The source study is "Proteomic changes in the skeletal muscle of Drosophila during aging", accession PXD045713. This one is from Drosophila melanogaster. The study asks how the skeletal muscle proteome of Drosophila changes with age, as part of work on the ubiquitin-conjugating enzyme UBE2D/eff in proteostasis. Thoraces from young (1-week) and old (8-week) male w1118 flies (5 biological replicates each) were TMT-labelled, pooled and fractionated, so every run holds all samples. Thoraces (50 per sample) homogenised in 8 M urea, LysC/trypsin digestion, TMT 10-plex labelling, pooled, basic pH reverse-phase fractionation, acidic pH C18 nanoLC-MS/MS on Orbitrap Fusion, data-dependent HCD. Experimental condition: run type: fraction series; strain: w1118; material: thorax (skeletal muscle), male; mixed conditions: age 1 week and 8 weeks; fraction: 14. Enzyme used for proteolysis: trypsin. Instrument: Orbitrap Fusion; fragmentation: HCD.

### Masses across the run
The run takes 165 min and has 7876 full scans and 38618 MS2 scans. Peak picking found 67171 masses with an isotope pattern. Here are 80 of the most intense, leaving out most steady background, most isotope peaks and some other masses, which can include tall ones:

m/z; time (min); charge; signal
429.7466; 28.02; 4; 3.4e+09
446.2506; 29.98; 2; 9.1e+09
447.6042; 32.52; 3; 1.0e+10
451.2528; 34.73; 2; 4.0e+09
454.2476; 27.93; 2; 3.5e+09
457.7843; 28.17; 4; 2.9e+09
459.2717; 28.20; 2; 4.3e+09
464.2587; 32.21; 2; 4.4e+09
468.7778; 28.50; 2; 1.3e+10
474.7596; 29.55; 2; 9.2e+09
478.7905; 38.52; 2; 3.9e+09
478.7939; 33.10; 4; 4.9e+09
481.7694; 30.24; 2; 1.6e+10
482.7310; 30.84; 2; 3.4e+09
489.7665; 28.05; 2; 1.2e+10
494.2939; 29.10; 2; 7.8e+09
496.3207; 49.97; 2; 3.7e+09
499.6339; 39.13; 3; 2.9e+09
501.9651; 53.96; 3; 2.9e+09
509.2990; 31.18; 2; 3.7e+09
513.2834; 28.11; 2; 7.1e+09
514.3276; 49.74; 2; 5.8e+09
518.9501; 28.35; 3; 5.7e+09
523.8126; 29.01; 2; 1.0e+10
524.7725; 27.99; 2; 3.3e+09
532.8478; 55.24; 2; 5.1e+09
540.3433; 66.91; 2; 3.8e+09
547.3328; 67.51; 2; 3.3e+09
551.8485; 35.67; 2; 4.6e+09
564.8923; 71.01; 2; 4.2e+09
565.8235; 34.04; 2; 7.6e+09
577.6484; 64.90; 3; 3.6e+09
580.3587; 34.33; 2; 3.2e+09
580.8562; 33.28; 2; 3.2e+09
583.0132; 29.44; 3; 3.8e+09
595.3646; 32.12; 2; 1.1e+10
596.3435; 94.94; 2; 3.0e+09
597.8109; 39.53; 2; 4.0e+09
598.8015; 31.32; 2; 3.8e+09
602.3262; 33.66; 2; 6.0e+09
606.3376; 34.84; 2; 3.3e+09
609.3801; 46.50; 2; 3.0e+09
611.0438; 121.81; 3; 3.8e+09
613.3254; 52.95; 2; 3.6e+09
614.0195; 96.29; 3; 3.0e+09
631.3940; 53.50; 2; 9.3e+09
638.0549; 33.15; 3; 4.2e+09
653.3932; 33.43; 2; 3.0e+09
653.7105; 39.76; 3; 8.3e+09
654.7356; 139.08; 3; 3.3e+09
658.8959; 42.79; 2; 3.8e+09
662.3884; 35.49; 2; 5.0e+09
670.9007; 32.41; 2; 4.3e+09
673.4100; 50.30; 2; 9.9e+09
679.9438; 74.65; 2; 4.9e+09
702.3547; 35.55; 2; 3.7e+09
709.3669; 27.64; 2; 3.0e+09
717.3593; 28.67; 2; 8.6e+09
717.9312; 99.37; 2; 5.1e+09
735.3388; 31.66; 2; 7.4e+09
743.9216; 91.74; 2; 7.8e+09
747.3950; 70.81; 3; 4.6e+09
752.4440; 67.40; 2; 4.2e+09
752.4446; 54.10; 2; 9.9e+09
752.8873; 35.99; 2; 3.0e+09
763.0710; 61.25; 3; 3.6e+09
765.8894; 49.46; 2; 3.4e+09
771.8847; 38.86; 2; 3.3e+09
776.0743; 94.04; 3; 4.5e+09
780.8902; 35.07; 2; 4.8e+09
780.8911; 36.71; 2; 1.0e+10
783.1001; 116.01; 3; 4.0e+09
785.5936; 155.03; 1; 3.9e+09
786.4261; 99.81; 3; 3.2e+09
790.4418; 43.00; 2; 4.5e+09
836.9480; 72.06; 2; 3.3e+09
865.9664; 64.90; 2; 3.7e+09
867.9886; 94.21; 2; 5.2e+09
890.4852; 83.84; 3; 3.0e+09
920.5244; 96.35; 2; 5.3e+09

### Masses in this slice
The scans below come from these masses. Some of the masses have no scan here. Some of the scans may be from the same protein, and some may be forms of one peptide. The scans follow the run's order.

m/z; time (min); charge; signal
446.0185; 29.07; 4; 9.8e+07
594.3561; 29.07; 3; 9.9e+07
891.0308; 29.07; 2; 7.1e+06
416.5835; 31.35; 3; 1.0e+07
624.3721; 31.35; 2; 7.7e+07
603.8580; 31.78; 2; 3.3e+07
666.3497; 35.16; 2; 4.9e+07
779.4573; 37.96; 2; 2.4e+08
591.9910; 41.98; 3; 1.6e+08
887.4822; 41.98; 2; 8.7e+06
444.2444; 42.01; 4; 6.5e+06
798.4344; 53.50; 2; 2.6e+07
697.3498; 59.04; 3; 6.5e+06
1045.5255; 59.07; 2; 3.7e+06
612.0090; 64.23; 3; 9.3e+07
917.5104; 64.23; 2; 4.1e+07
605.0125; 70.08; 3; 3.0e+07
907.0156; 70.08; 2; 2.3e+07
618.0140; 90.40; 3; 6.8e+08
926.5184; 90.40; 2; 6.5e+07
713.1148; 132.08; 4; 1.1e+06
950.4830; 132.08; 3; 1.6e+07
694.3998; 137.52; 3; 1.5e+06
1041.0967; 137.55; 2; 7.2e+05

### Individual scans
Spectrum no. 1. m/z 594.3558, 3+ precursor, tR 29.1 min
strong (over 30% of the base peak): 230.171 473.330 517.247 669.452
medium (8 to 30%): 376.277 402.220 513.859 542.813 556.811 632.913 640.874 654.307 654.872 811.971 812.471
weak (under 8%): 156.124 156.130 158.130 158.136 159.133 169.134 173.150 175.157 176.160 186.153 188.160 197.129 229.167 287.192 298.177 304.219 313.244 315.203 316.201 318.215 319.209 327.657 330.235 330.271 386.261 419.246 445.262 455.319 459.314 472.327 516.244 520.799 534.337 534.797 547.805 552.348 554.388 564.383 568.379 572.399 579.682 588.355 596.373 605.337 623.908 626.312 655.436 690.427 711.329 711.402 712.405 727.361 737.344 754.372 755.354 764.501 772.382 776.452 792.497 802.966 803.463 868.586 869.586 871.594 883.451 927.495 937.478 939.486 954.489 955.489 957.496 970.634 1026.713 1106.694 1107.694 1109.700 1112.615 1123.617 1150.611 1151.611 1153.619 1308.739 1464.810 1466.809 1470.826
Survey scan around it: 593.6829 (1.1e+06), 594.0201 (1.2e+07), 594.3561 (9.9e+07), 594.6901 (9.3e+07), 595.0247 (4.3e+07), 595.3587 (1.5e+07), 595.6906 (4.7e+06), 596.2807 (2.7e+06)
Match: (tmt)-GDDHTK(tmt)PVPK(tmt)
Confidence: high, 99%
Protein: Citrate transport protein (sea, Q7KSQ0)
What each peak is:
376.277 y1
473.330 y2
572.399 y3
669.452 y4
1026.713 y5
513.859 y5^2
564.383 y6^2
632.913 y7^2
690.427 y8^2
287.192 b1
402.220 b2
517.247 b3
654.307 b4
327.657 b4^2
755.354 b5
1112.615 b6
556.811 b6^2
605.337 b7^2
1308.739 b8
654.872 b8^2
455.319 y2-H2O
554.388 y3-H2O
623.908 y7-H2O^2
737.344 b5-H2O
547.805 b6-H2O^2
626.312 a4
727.361 a5
588.355 precursor-H2O^3
169.134 internal PV-CO
197.129 internal PV
459.314 internal TK(tmt)
596.373 internal HTK(tmt)
655.436 internal TK(tmt)PV
711.402 internal DHTK(tmt)
230.171 whole tag

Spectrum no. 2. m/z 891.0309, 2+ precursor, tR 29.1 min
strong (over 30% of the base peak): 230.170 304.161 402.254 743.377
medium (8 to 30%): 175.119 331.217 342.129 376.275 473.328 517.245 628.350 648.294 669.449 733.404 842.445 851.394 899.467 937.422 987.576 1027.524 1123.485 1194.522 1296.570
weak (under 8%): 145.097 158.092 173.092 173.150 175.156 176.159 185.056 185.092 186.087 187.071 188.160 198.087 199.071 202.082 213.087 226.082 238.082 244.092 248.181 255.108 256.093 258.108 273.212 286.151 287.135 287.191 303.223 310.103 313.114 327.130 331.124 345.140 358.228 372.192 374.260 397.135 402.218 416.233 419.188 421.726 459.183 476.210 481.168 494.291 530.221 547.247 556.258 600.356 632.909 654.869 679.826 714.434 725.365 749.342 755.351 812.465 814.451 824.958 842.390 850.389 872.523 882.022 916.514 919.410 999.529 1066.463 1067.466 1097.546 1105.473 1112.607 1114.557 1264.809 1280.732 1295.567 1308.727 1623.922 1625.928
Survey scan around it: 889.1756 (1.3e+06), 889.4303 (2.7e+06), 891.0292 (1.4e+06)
Same neutral mass as scan 1, at another charge and at about the same time. The peaks in common include scan 1's b5, b6, b8, b8^2, y1, y2, y4 and y7^2.
Match: (tmt)-GDDHTK(tmt)PVPK(tmt)
Confidence: fairly high, 90%
Protein: Citrate transport protein (sea, Q7KSQ0)
What each peak is:
376.275 y1
473.328 y2
669.449 y4
1264.809 y7
632.909 y7^2
287.191 b1
402.218 b2
517.245 b3
755.351 b5
1112.607 b6
1308.727 b8
654.869 b8^2
1280.732 a8
882.022 precursor-H2O^2
230.170 whole tag

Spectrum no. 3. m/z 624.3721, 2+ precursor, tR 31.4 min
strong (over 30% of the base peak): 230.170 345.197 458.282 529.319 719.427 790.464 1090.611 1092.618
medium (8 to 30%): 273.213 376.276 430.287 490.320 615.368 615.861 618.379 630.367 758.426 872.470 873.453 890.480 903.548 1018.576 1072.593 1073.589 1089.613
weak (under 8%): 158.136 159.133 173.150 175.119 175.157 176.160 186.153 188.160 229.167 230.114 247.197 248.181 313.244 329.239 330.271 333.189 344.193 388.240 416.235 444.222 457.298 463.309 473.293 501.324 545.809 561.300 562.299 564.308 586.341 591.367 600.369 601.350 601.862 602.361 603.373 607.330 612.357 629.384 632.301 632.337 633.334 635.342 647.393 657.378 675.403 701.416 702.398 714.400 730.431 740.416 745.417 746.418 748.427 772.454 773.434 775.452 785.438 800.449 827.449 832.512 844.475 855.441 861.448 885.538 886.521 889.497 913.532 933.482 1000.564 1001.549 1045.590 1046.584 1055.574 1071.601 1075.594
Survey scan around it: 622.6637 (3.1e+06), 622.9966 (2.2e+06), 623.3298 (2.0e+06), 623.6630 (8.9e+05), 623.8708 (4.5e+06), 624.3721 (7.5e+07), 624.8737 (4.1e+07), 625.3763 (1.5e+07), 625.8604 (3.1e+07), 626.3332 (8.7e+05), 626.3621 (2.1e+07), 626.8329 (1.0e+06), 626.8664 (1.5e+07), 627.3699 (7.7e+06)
Match: (tmt)-DIATQNK(tmt)
Confidence: fairly high, 90%
Protein: Tiggrin (Tig, Q9VMD9)
What each peak is:
376.276 y1
490.320 y2
618.379 y3
719.427 y4
790.464 y5
903.548 y6
345.197 b1
458.282 b2
529.319 b3
630.367 b4
758.426 b5
872.470 b6
473.293 y2-NH3
600.369 y3-H2O
601.350 y3-NH3
701.416 y4-H2O
702.398 y4-NH3
772.454 y5-H2O
773.434 y5-NH3
885.538 y6-H2O
886.521 y6-NH3
612.357 b4-H2O
740.416 b5-H2O
855.441 b6-NH3
430.287 a2
501.324 a3
730.431 a5
844.475 a6
615.368 precursor-H2O^2
615.861 precursor-NH3^2
230.114 internal TQ
230.170 whole tag

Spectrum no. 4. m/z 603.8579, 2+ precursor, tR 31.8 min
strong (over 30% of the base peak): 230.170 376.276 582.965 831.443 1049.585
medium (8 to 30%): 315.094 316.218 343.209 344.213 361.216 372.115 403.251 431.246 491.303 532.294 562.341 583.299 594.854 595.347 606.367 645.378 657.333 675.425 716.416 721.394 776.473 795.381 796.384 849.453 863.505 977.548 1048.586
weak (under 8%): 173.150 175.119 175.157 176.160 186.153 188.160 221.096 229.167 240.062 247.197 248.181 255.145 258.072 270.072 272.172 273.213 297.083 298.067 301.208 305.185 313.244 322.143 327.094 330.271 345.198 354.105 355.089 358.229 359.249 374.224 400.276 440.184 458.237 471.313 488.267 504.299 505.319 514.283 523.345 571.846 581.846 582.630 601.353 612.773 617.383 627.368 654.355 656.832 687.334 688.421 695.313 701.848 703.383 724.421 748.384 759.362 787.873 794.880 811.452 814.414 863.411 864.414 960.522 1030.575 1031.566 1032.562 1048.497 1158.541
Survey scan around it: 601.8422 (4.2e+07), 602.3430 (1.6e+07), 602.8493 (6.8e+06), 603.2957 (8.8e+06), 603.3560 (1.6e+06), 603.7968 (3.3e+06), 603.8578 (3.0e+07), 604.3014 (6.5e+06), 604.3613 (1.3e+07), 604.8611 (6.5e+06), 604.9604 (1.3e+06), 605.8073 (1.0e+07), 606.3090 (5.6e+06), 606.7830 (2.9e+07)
Match: (tmt)-NSTLADK(tmt)
Confidence: high, 99%
Protein: Ubiquinone biosynthesis monooxygenase COQ6, mitochondrial (Coq6, Q9VMQ5)
What each peak is:
376.276 y1
491.303 y2
562.341 y3
675.425 y4
776.473 y5
863.505 y6
344.213 b1
431.246 b2
532.294 b3
645.378 b4
716.416 b5
831.443 b6
359.249 y1-NH3
514.283 b3-H2O
627.368 b4-H2O
814.414 b6-NH3
316.218 a1
403.251 a2
504.299 a3
617.383 a4
688.421 a5
594.854 precursor-H2O^2
595.347 precursor-NH3^2
230.170 whole tag

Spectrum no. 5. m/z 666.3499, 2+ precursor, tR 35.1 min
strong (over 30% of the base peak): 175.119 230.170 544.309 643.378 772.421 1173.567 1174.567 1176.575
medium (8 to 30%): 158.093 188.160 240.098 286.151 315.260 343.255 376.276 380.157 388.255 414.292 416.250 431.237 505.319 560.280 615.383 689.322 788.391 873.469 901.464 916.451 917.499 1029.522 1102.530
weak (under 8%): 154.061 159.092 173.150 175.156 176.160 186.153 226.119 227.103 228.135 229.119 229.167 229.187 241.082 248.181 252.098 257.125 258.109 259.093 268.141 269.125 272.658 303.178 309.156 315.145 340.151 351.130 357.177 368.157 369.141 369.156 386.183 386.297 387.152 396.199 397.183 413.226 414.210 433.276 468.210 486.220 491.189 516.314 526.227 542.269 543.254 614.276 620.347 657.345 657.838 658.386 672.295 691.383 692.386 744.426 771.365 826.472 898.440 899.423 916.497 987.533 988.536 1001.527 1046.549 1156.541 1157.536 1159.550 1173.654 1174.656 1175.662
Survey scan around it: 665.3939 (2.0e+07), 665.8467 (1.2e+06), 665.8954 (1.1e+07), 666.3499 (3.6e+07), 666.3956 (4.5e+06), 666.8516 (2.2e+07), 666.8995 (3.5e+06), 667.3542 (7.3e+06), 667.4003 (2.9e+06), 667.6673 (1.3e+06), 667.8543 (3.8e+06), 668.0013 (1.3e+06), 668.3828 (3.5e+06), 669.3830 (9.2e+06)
Match: (tmt)-WQVEEQQR
Confidence: high, 99%
Protein: Tiggrin (Tig, Q9VMD9)
What each peak is:
175.119 y1
303.178 y2
431.237 y3
560.280 y4
689.322 y5
788.391 y6
916.451 y7
416.250 b1
544.309 b2
643.378 b3
772.421 b4
901.464 b5
1029.522 b6
158.093 y1-NH3
286.151 y2-NH3
413.226 y3-H2O
414.210 y3-NH3
542.269 y4-H2O
543.254 y4-NH3
672.295 y5-NH3
771.365 y6-NH3
386.183 y6-NH3^2
898.440 y7-H2O
899.423 y7-NH3
388.255 a1
516.314 a2
615.383 a3
744.426 a4
873.469 a5
1001.527 a6
657.345 precursor-H2O^2
657.838 precursor-NH3^2
228.135 internal QV
229.119 internal VE
240.098 internal EQ-H2O
241.082 internal EE-H2O
257.125 internal QQ
258.109 internal EQ
259.093 internal EE
357.177 internal QVE
369.141 internal EEQ-H2O
387.152 internal EEQ
486.220 internal QVEE
159.092 imm(W)
230.170 whole tag

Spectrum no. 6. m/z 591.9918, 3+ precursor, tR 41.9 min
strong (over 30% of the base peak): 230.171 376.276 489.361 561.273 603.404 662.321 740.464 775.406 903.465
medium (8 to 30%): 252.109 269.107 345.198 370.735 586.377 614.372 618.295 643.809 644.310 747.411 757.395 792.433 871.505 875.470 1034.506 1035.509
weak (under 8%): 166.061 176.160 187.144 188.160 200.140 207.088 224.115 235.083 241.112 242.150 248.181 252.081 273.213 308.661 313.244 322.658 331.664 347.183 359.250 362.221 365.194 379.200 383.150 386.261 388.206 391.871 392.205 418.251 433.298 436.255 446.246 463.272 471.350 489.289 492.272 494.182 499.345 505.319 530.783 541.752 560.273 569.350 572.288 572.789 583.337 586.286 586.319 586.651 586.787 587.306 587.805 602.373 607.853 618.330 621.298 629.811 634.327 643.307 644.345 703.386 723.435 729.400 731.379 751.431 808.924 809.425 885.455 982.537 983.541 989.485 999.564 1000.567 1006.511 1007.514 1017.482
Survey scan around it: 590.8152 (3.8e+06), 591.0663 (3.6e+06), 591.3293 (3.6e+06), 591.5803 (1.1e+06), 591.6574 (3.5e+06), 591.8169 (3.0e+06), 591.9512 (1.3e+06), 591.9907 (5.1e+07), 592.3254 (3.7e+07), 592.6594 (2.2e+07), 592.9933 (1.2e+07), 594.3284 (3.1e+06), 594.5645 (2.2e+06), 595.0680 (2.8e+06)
Match: (tmt)-DTDTLQMHNIK(tmt)
Confidence: high, 99%
Protein: Ubiquilin-like protein (Ubqn, Q9VWD9)
What each peak is:
376.276 y1
489.361 y2
603.404 y3
740.464 y4
370.735 y4^2
871.505 y5
436.255 y5^2
999.564 y6
345.198 b1
446.246 b2
561.273 b3
662.321 b4
775.406 b5
903.465 b6
1034.506 b7
586.286 b8^2
643.307 b9^2
359.250 y1-NH3
471.350 y2-H2O
586.377 y3-NH3
723.435 y4-NH3
362.221 y4-NH3^2
982.537 y6-NH3
644.310 b4-H2O
757.395 b5-H2O
885.455 b6-H2O
1017.482 b7-NH3
418.251 a2
634.327 a4
747.411 a5
875.470 a6
1006.511 a7
586.319 precursor-NH3^3
224.115 internal HN-CO
241.112 internal MH-CO
242.150 internal LQ
252.109 internal HN
269.107 internal MH
365.194 internal HNI
383.150 internal MHN
230.171 whole tag
983.541 y6-NH3 isotope
1000.567 y6 isotope
1007.514 a7 isotope
1035.509 b7 isotope

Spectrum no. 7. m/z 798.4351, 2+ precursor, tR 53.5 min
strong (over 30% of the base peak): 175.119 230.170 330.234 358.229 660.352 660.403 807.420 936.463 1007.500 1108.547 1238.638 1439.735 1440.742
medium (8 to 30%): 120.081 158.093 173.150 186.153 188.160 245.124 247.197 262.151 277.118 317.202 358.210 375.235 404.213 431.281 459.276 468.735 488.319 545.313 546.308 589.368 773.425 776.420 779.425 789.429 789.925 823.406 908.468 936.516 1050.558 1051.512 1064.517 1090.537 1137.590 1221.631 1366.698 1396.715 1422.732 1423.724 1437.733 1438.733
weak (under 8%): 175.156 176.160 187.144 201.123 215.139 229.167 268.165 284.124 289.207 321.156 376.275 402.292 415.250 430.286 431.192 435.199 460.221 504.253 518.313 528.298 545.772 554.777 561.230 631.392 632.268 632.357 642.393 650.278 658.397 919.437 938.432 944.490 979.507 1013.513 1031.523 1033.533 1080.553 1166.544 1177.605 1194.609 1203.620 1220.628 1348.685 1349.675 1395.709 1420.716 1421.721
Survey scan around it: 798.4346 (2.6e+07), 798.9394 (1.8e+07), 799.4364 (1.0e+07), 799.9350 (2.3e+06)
Match: (tmt)-QTSNFEATIISR
Confidence: high, 99%
Protein: Aminopeptidase (CG5839, Q8SWX4)
What each peak is:
175.119 y1
262.151 y2
375.235 y3
488.319 y4
589.368 y5
660.403 y6
936.516 y8
1050.558 y9
1137.590 y10
1238.638 y11
358.229 b1
459.276 b2
546.308 b3
660.352 b4
807.420 b5
936.463 b6
1007.500 b7
1108.547 b8
1221.631 b9
158.093 y1-NH3
245.124 y2-NH3
358.210 y3-NH3
642.393 y6-H2O
1033.533 y9-NH3
1220.628 y11-H2O
528.298 b3-H2O
919.437 b6-NH3
1090.537 b8-H2O
1203.620 b9-H2O
330.234 a1
431.281 a2
518.313 a3
632.357 a4
779.425 a5
908.468 a6
979.507 a7
1080.553 a8
789.429 precursor-H2O^2
789.925 precursor-NH3^2
187.144 internal TI-CO
201.123 internal IS
215.139 internal TI
277.118 internal FE
120.081 imm(F)
230.170 whole tag

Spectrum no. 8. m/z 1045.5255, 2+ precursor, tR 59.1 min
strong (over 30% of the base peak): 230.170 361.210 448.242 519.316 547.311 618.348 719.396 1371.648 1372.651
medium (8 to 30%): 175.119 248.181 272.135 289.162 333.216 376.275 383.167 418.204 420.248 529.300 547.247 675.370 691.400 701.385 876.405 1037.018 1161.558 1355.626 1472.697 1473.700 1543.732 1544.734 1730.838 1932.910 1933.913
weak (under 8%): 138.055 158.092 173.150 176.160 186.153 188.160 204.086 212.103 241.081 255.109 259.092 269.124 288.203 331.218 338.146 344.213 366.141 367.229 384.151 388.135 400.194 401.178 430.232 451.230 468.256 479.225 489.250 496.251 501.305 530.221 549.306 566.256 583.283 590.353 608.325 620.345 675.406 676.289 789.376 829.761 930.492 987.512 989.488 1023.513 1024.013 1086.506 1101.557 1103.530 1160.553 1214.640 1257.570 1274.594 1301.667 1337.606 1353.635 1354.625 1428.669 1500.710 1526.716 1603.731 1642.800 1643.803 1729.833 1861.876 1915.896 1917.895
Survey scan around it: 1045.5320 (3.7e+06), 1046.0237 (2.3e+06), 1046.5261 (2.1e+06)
Match: (tmt)-MSVATPNGNLSLEEENR
Confidence: high, 99%
Protein: Death-associated inhibitor of apoptosis 2 (Diap2, Q24307)
What each peak is:
175.119 y1
289.162 y2
418.204 y3
547.247 y4
676.289 y5
789.376 y6
876.405 y7
989.488 y8
1103.530 y9
1160.553 y10
1274.594 y11
1371.648 y12
1472.697 y13
1543.732 y14
1642.800 y15
1729.833 y16
361.210 b1
448.242 b2
547.311 b3
618.348 b4
719.396 b5
930.492 b7
987.512 b8
1101.557 b9
1214.640 b10
1301.667 b11
158.092 y1-NH3
272.135 y2-NH3
400.194 y3-H2O
401.178 y3-NH3
530.221 y4-NH3
1086.506 y9-NH3
1257.570 y11-NH3
1353.635 y12-H2O
1354.625 y12-NH3
1526.716 y14-NH3
430.232 b2-H2O
529.300 b3-H2O
701.385 b5-H2O
333.216 a1
420.248 a2
519.316 a3
590.353 a4
691.400 a5
1037.018 precursor-NH3^2
212.103 internal PN
241.081 internal EE-H2O
259.092 internal EE
269.124 internal PNG
383.167 internal PNGN
388.135 internal EEE
496.251 internal PNGNL
583.283 internal PNGNLS
230.170 whole tag
1161.558 y10 isotope
1355.626 y12-NH3 isotope
1372.651 y12 isotope
1473.700 y13 isotope
1544.734 y14 isotope

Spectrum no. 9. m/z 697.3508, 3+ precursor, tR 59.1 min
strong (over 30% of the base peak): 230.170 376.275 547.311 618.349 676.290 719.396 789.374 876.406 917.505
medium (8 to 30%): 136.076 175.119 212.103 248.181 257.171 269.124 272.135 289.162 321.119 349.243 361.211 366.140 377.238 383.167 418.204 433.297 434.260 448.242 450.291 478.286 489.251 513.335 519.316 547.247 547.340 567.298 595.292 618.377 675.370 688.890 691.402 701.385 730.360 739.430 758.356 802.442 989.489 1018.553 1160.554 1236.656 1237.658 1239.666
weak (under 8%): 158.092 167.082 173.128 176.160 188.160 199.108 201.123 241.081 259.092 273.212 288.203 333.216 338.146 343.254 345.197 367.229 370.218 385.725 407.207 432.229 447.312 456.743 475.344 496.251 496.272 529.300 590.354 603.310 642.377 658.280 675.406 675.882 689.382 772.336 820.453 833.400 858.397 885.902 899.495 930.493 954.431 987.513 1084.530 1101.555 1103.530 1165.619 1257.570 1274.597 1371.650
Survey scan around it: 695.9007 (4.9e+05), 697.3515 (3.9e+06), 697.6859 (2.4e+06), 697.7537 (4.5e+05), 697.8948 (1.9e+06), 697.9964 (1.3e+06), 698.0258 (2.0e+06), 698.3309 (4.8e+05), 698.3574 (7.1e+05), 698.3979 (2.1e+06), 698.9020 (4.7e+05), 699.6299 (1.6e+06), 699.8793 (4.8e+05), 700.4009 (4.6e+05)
Same neutral mass as scan 8, at another charge and at about the same time. The peaks in common include that scan's y5, y6, y7, y8, y9, y10, y11 and y12.
Match: (tmt)-MSVATPNGNLSLEEENR
Confidence: high, 99%
Protein: Death-associated inhibitor of apoptosis 2 (Diap2, Q24307)
What each peak is:
175.119 y1
289.162 y2
418.204 y3
547.247 y4
676.290 y5
789.374 y6
876.406 y7
989.489 y8
1103.530 y9
1160.554 y10
1274.597 y11
1371.650 y12
361.211 b1
448.242 b2
547.311 b3
618.349 b4
719.396 b5
930.493 b7
987.513 b8
1101.555 b9
158.092 y1-NH3
272.135 y2-NH3
658.280 y5-H2O
858.397 y7-H2O
1257.570 y11-NH3
529.300 b3-H2O
701.385 b5-H2O
1084.530 b9-NH3
333.216 a1
519.316 a3
590.354 a4
691.402 a5
173.128 internal LS-CO
199.108 internal TP
201.123 internal LS
212.103 internal PN
241.081 internal EE-H2O
259.092 internal EE
269.124 internal PNG
383.167 internal PNGN
496.251 internal PNGNL
230.170 whole tag

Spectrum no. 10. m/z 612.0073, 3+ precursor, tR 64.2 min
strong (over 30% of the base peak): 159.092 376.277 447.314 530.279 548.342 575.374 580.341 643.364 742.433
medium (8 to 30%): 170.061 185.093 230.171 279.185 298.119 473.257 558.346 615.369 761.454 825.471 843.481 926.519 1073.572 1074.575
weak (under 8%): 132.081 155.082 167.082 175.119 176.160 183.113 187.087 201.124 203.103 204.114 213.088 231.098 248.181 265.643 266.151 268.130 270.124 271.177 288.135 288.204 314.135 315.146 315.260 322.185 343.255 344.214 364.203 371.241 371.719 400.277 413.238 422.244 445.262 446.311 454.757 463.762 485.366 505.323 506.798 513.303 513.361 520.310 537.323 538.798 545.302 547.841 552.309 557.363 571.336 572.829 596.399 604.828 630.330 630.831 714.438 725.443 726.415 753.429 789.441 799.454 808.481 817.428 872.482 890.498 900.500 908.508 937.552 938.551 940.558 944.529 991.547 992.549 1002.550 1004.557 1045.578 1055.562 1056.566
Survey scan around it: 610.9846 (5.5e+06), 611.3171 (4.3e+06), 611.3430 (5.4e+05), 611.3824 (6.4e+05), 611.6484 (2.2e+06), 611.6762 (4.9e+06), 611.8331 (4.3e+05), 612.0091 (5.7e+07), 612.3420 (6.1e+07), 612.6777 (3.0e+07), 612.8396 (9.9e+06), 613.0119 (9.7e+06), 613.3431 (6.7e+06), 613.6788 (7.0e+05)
Match: (tmt)-NEGLVTTEWQAK(tmt)
Confidence: high, 99%
Protein: Tiggrin (Tig, Q9VMD9)
What each peak is:
376.277 y1
447.314 y2
575.374 y3
761.454 y4
890.498 y5
991.547 y6
344.214 b1
473.257 b2
530.279 b3
643.364 b4
742.433 b5
843.481 b6
944.529 b7
1073.572 b8
557.363 y3-H2O
558.346 y3-NH3
872.482 y5-H2O
1074.575 y7-H2O
825.471 b6-H2O
926.519 b7-H2O
1055.562 b8-H2O
445.262 a2
615.369 a4
714.438 a5
1045.578 a8
183.113 internal VT-H2O
185.093 internal TT-H2O
201.124 internal VT
203.103 internal TT
213.088 internal TE-H2O
231.098 internal TE
315.146 internal WQ
159.092 imm(W)
230.171 whole tag
992.549 y6 isotope
1056.566 b8-H2O isotope

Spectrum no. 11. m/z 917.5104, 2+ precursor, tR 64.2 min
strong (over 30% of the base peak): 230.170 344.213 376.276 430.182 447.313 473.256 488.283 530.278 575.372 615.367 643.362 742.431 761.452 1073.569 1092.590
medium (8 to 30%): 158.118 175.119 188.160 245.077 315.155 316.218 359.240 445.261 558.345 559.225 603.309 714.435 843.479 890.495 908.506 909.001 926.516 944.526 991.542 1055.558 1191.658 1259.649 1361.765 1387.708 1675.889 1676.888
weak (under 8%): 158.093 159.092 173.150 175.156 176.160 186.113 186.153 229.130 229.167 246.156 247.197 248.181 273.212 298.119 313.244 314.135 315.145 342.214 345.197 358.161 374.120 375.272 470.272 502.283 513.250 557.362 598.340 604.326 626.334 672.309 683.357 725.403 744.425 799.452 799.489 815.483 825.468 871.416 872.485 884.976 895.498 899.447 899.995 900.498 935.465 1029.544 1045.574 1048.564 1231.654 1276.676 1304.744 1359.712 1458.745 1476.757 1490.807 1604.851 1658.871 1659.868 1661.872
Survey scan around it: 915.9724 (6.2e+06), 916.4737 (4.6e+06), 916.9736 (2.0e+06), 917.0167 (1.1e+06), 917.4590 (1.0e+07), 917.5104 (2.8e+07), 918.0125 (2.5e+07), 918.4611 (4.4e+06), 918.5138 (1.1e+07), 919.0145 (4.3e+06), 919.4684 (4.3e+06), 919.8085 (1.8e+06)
The same neutral mass as scan 10, in a different charge state and at about the same time. The peaks in common include scan 10's b7, b8, y1, y2, y3, y4, y5 and y6.
Match: (tmt)-NEGLVTTEWQAK(tmt)
Confidence: high, 99%
Protein: Tiggrin (Tig, Q9VMD9)
What each peak is:
376.276 y1
447.313 y2
575.372 y3
761.452 y4
890.495 y5
991.542 y6
1092.590 y7
1191.658 y8
1304.744 y9
1361.765 y10
1490.807 y11
344.213 b1
473.256 b2
530.278 b3
643.362 b4
742.431 b5
843.479 b6
944.526 b7
1073.569 b8
1259.649 b9
1387.708 b10
1458.745 b11
557.362 y3-H2O
558.345 y3-NH3
744.425 y4-NH3
872.485 y5-H2O
513.250 b3-NH3
626.334 b4-NH3
725.403 b5-NH3
825.468 b6-H2O
926.516 b7-H2O
1055.558 b8-H2O
316.218 a1
445.261 a2
502.283 a3
615.367 a4
714.435 a5
815.483 a6
1045.574 a8
1231.654 a9
1359.712 a10
908.506 precursor-H2O^2
909.001 precursor-NH3^2
315.145 internal WQ
159.092 imm(W)
230.170 whole tag

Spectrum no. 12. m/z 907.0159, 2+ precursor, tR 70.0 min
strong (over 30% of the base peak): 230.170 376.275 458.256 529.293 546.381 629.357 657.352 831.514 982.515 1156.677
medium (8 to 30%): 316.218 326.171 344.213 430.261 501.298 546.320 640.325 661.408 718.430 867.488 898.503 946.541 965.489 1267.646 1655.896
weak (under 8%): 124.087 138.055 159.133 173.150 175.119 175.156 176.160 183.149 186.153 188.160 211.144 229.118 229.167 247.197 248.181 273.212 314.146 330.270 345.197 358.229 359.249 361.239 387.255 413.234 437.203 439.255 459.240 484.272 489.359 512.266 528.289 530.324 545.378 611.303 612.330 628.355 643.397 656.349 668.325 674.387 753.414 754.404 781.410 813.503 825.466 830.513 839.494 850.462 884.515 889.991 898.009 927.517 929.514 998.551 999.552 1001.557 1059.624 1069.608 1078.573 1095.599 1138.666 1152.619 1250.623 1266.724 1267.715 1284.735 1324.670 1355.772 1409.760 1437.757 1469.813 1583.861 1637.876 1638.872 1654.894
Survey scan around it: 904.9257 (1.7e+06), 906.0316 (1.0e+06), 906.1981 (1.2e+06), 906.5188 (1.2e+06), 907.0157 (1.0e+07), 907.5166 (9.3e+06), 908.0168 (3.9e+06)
Match: (tmt)-NNAQPLDLGDGLK(tmt)
Confidence: high, 99%
Protein: Ceramide transfer protein (cert, Q9Y128)
What each peak is:
376.275 y1
489.359 y2
546.381 y3
661.408 y4
718.430 y5
831.514 y6
946.541 y7
1059.624 y8
1156.677 y9
1284.735 y10
1355.772 y11
1469.813 y12
344.213 b1
458.256 b2
529.293 b3
657.352 b4
754.404 b5
867.488 b6
982.515 b7
1095.599 b8
1152.619 b9
1267.646 b10
1324.670 b11
1437.757 b12
359.249 y1-NH3
643.397 y4-H2O
813.503 y6-H2O
929.514 y7-NH3
1138.666 y9-H2O
1266.724 y10-H2O
1267.715 y10-NH3
512.266 b3-NH3
640.325 b4-NH3
850.462 b6-NH3
965.489 b7-NH3
1078.573 b8-NH3
1250.623 b10-NH3
316.218 a1
430.261 a2
501.298 a3
629.357 a4
839.494 a6
1409.760 a12
898.009 precursor-H2O^2
898.503 precursor-NH3^2
183.149 internal PL-CO
211.144 internal PL
229.118 internal LD
314.146 internal NAQ
326.171 internal PLD
439.255 internal PLDL
611.303 internal PLDLGD
230.170 whole tag

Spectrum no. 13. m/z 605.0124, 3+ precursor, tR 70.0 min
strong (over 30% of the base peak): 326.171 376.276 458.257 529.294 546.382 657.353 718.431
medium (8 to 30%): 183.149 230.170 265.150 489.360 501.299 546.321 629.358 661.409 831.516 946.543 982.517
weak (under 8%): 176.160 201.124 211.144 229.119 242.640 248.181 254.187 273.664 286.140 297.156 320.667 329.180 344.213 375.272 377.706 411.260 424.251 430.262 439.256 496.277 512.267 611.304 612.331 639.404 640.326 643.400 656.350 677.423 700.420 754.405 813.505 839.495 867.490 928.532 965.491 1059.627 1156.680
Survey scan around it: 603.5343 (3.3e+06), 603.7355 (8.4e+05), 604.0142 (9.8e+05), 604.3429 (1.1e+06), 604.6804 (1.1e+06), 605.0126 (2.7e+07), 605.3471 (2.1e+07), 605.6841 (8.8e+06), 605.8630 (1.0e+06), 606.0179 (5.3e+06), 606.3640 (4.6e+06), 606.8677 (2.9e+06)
The same neutral mass as scan 12, in a different charge state and at about the same time. Recurring here: scan 12's y2, y3, y4, y5, y6, y7, y8 and y9.
Match: (tmt)-NNAQPLDLGDGLK(tmt)
Confidence: high, 99%
Protein: Ceramide transfer protein (cert, Q9Y128)
What each peak is:
376.276 y1
489.360 y2
546.382 y3
661.409 y4
718.431 y5
831.516 y6
946.543 y7
1059.627 y8
1156.680 y9
344.213 b1
458.257 b2
529.294 b3
657.353 b4
754.405 b5
867.490 b6
982.517 b7
643.400 y4-H2O
700.420 y5-H2O
813.505 y6-H2O
928.532 y7-H2O
512.267 b3-NH3
640.326 b4-NH3
965.491 b7-NH3
430.262 a2
501.299 a3
629.358 a4
839.495 a6
183.149 internal PL-CO
201.124 internal LD-CO
211.144 internal PL
229.119 internal LD
286.140 internal DLG
297.156 internal AQP
326.171 internal PLD
439.256 internal PLDL
496.277 internal PLDLG
611.304 internal PLDLGD
230.170 whole tag

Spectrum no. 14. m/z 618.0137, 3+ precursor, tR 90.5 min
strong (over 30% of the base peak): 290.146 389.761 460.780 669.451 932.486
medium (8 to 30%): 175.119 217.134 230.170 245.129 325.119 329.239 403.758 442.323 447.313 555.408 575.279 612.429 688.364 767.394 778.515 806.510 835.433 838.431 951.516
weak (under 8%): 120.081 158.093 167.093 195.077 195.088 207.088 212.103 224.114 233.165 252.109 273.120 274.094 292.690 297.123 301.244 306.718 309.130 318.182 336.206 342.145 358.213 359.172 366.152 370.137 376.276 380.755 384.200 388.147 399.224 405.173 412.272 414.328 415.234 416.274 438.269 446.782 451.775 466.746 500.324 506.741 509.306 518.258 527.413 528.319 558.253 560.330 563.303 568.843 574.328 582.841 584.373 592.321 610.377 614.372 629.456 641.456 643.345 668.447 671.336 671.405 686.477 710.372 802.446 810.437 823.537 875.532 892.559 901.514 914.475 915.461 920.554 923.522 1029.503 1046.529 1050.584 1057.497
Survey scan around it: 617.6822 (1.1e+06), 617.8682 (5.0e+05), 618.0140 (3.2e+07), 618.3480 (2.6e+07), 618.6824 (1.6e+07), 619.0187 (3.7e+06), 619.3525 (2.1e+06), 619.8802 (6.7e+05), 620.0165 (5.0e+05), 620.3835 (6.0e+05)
Match: (tmt)-GEFFGALVMSHAK(tmt)
Confidence: fairly high, 90%
Protein: Larval serum protein 1 beta chain (Lsp1beta, P11996)
What each peak is:
376.276 y1
447.313 y2
584.373 y3
292.690 y3^2
671.405 y4
336.206 y4^2
802.446 y5
901.514 y6
563.303 b3
710.372 b4
767.394 b5
838.431 b6
951.516 b7
1050.584 b8
810.437 a6
923.522 a7
120.081 imm(F)
230.170 whole tag

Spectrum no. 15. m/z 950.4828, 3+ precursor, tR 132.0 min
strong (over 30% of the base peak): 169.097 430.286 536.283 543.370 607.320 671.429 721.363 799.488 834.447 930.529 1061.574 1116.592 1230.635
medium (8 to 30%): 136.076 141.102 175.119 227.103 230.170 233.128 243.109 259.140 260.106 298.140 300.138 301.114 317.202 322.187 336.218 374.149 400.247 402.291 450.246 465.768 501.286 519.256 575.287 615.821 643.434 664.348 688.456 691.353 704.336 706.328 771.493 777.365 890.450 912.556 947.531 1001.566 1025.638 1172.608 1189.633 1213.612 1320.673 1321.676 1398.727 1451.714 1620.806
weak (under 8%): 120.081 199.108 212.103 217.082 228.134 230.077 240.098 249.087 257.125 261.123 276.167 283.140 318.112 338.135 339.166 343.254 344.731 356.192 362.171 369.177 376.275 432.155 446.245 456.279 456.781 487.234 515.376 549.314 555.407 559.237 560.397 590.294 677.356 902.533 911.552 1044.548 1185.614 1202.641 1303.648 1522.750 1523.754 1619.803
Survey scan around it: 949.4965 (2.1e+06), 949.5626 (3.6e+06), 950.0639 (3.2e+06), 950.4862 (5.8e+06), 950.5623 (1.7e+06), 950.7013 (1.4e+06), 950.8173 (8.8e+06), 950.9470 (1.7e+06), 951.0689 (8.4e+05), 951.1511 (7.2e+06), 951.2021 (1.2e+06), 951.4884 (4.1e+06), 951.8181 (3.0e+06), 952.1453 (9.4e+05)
Match: (tmt)-SLLQQMADNPAMMQNLLNAPYTR
Confidence: high, 99%
Protein: Ubiquilin-like protein (Ubqn, Q9VWD9)
What each peak is:
175.119 y1
276.167 y2
536.283 y4
607.320 y5
721.363 y6
834.447 y7
947.531 y8
1061.574 y9
1189.633 y10
1320.673 y11
1451.714 y12
1522.750 y13
1619.803 y14
317.202 b1
430.286 b2
543.370 b3
671.429 b4
799.488 b5
930.529 b6
1001.566 b7
1116.592 b8
1230.635 b9
1398.727 b11
259.140 y2-NH3
519.256 y4-NH3
590.294 y5-NH3
704.336 y6-NH3
1044.548 y9-NH3
1172.608 y10-NH3
1303.648 y11-NH3
1213.612 b9-NH3
402.291 a2
515.376 a3
643.434 a4
771.493 a5
902.533 a6
1202.641 a9
141.102 internal PA-CO
169.097 internal PA
212.103 internal NP
228.134 internal NL
230.077 internal DN
233.128 internal PY-CO
243.109 internal QN
257.125 internal QQ
260.106 internal QM
261.123 internal PY
283.140 internal NPA
300.138 internal PAM
301.114 internal ADN
318.112 internal MAD
356.192 internal QNL
362.171 internal PYT
374.149 internal MQN
432.155 internal MADN
487.234 internal MQNL
559.237 internal PAMMQ
136.076 imm(Y)
230.170 whole tag
1321.676 y11 isotope
1523.754 y13 isotope
1620.806 y14 isotope

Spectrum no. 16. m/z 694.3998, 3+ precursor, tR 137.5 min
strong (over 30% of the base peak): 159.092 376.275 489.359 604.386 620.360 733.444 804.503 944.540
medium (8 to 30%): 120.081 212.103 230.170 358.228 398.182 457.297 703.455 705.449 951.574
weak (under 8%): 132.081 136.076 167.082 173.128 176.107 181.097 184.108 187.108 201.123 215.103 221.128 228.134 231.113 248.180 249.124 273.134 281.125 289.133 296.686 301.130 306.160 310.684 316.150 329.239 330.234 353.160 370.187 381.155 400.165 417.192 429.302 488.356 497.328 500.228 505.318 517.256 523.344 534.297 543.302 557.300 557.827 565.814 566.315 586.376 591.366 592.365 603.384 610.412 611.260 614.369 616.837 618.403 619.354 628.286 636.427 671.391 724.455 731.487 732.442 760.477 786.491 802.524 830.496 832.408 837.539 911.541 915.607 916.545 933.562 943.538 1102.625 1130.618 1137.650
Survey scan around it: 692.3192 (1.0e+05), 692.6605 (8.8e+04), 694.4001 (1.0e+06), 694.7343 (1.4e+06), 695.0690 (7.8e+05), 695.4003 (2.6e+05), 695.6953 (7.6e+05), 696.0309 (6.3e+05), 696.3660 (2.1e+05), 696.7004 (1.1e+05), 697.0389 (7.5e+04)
Match: (tmt)-QVYIPNWFTVDLK(tmt)
Confidence: high, 99%
Protein: WD repeat-containing protein 48 homolog (Uaf1, Q1LZ08)
What each peak is:
376.275 y1
489.359 y2
604.386 y3
703.455 y4
804.503 y5
951.574 y6
1137.650 y7
358.228 b1
457.297 b2
620.360 b3
733.444 b4
830.496 b5
944.540 b6
1130.618 b7
586.376 y3-H2O
786.491 y5-H2O
933.562 y6-H2O
330.234 a1
429.302 a2
592.365 a3
705.449 a4
916.545 a6
1102.625 a7
173.128 internal TV-CO
184.108 internal PN-CO
187.108 internal VD-CO
201.123 internal TV
212.103 internal PN
215.103 internal VD
221.128 internal FT-CO
231.113 internal FT-H2O
249.124 internal FT
273.134 internal NW-CO
301.130 internal NW
316.150 internal TVD
398.182 internal PNW
120.081 imm(F)
136.076 imm(Y)
159.092 imm(W)
230.170 whole tag

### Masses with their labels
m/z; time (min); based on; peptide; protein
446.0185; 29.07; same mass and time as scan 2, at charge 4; (tmt)-GDDHTK(tmt)PVPK(tmt); sea
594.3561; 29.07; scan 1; (tmt)-GDDHTK(tmt)PVPK(tmt); sea
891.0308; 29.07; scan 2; (tmt)-GDDHTK(tmt)PVPK(tmt); sea
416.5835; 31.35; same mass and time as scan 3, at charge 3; (tmt)-DIATQNK(tmt); Tig
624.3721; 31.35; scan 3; (tmt)-DIATQNK(tmt); Tig
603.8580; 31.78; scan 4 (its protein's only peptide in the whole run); (tmt)-NSTLADK(tmt); Coq6 (rests on one peptide)
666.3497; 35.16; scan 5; (tmt)-WQVEEQQR; Tig
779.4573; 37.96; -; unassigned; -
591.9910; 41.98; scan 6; (tmt)-DTDTLQMHNIK(tmt); Ubqn
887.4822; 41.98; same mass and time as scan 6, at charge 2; (tmt)-DTDTLQMHNIK(tmt); Ubqn
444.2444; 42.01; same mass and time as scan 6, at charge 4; (tmt)-DTDTLQMHNIK(tmt); Ubqn
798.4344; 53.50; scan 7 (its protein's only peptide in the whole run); (tmt)-QTSNFEATIISR; Aminopeptidase (Q8SWX4) (rests on one peptide)
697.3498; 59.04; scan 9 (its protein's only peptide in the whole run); (tmt)-MSVATPNGNLSLEEENR; Diap2 (rests on one peptide)
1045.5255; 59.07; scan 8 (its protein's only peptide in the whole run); (tmt)-MSVATPNGNLSLEEENR; Diap2 (rests on one peptide)
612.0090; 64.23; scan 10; (tmt)-NEGLVTTEWQAK(tmt); Tig
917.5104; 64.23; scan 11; (tmt)-NEGLVTTEWQAK(tmt); Tig
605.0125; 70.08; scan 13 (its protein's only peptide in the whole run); (tmt)-NNAQPLDLGDGLK(tmt); cert (rests on one peptide)
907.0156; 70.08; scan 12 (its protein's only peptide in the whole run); (tmt)-NNAQPLDLGDGLK(tmt); cert (rests on one peptide)
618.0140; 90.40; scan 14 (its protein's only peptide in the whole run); (tmt)-GEFFGALVMSHAK(tmt); Lsp1beta (rests on one peptide)
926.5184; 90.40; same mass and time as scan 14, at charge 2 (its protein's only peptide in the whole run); (tmt)-GEFFGALVMSHAK(tmt); Lsp1beta (rests on one peptide)
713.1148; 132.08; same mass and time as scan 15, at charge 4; (tmt)-SLLQQMADNPAMMQNLLNAPYTR; Ubqn
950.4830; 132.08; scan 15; (tmt)-SLLQQMADNPAMMQNLLNAPYTR; Ubqn
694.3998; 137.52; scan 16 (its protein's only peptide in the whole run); (tmt)-QVYIPNWFTVDLK(tmt); Uaf1 (rests on one peptide)
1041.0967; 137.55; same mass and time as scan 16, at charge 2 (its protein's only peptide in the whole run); (tmt)-QVYIPNWFTVDLK(tmt); Uaf1 (rests on one peptide)

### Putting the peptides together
- Scans 3, 5, 10 and 11: 3 peptides of Tiggrin (Tig, Q9VMD9). These scans cover residues 647-653, 1366-1373 and 1587-1598 of its 2188 residues.
- Scans 6 and 15: 2 peptides of Ubiquilin-like protein (Ubqn, Q9VWD9). These scans cover residues 59-69 and 314-336 of its 547 residues.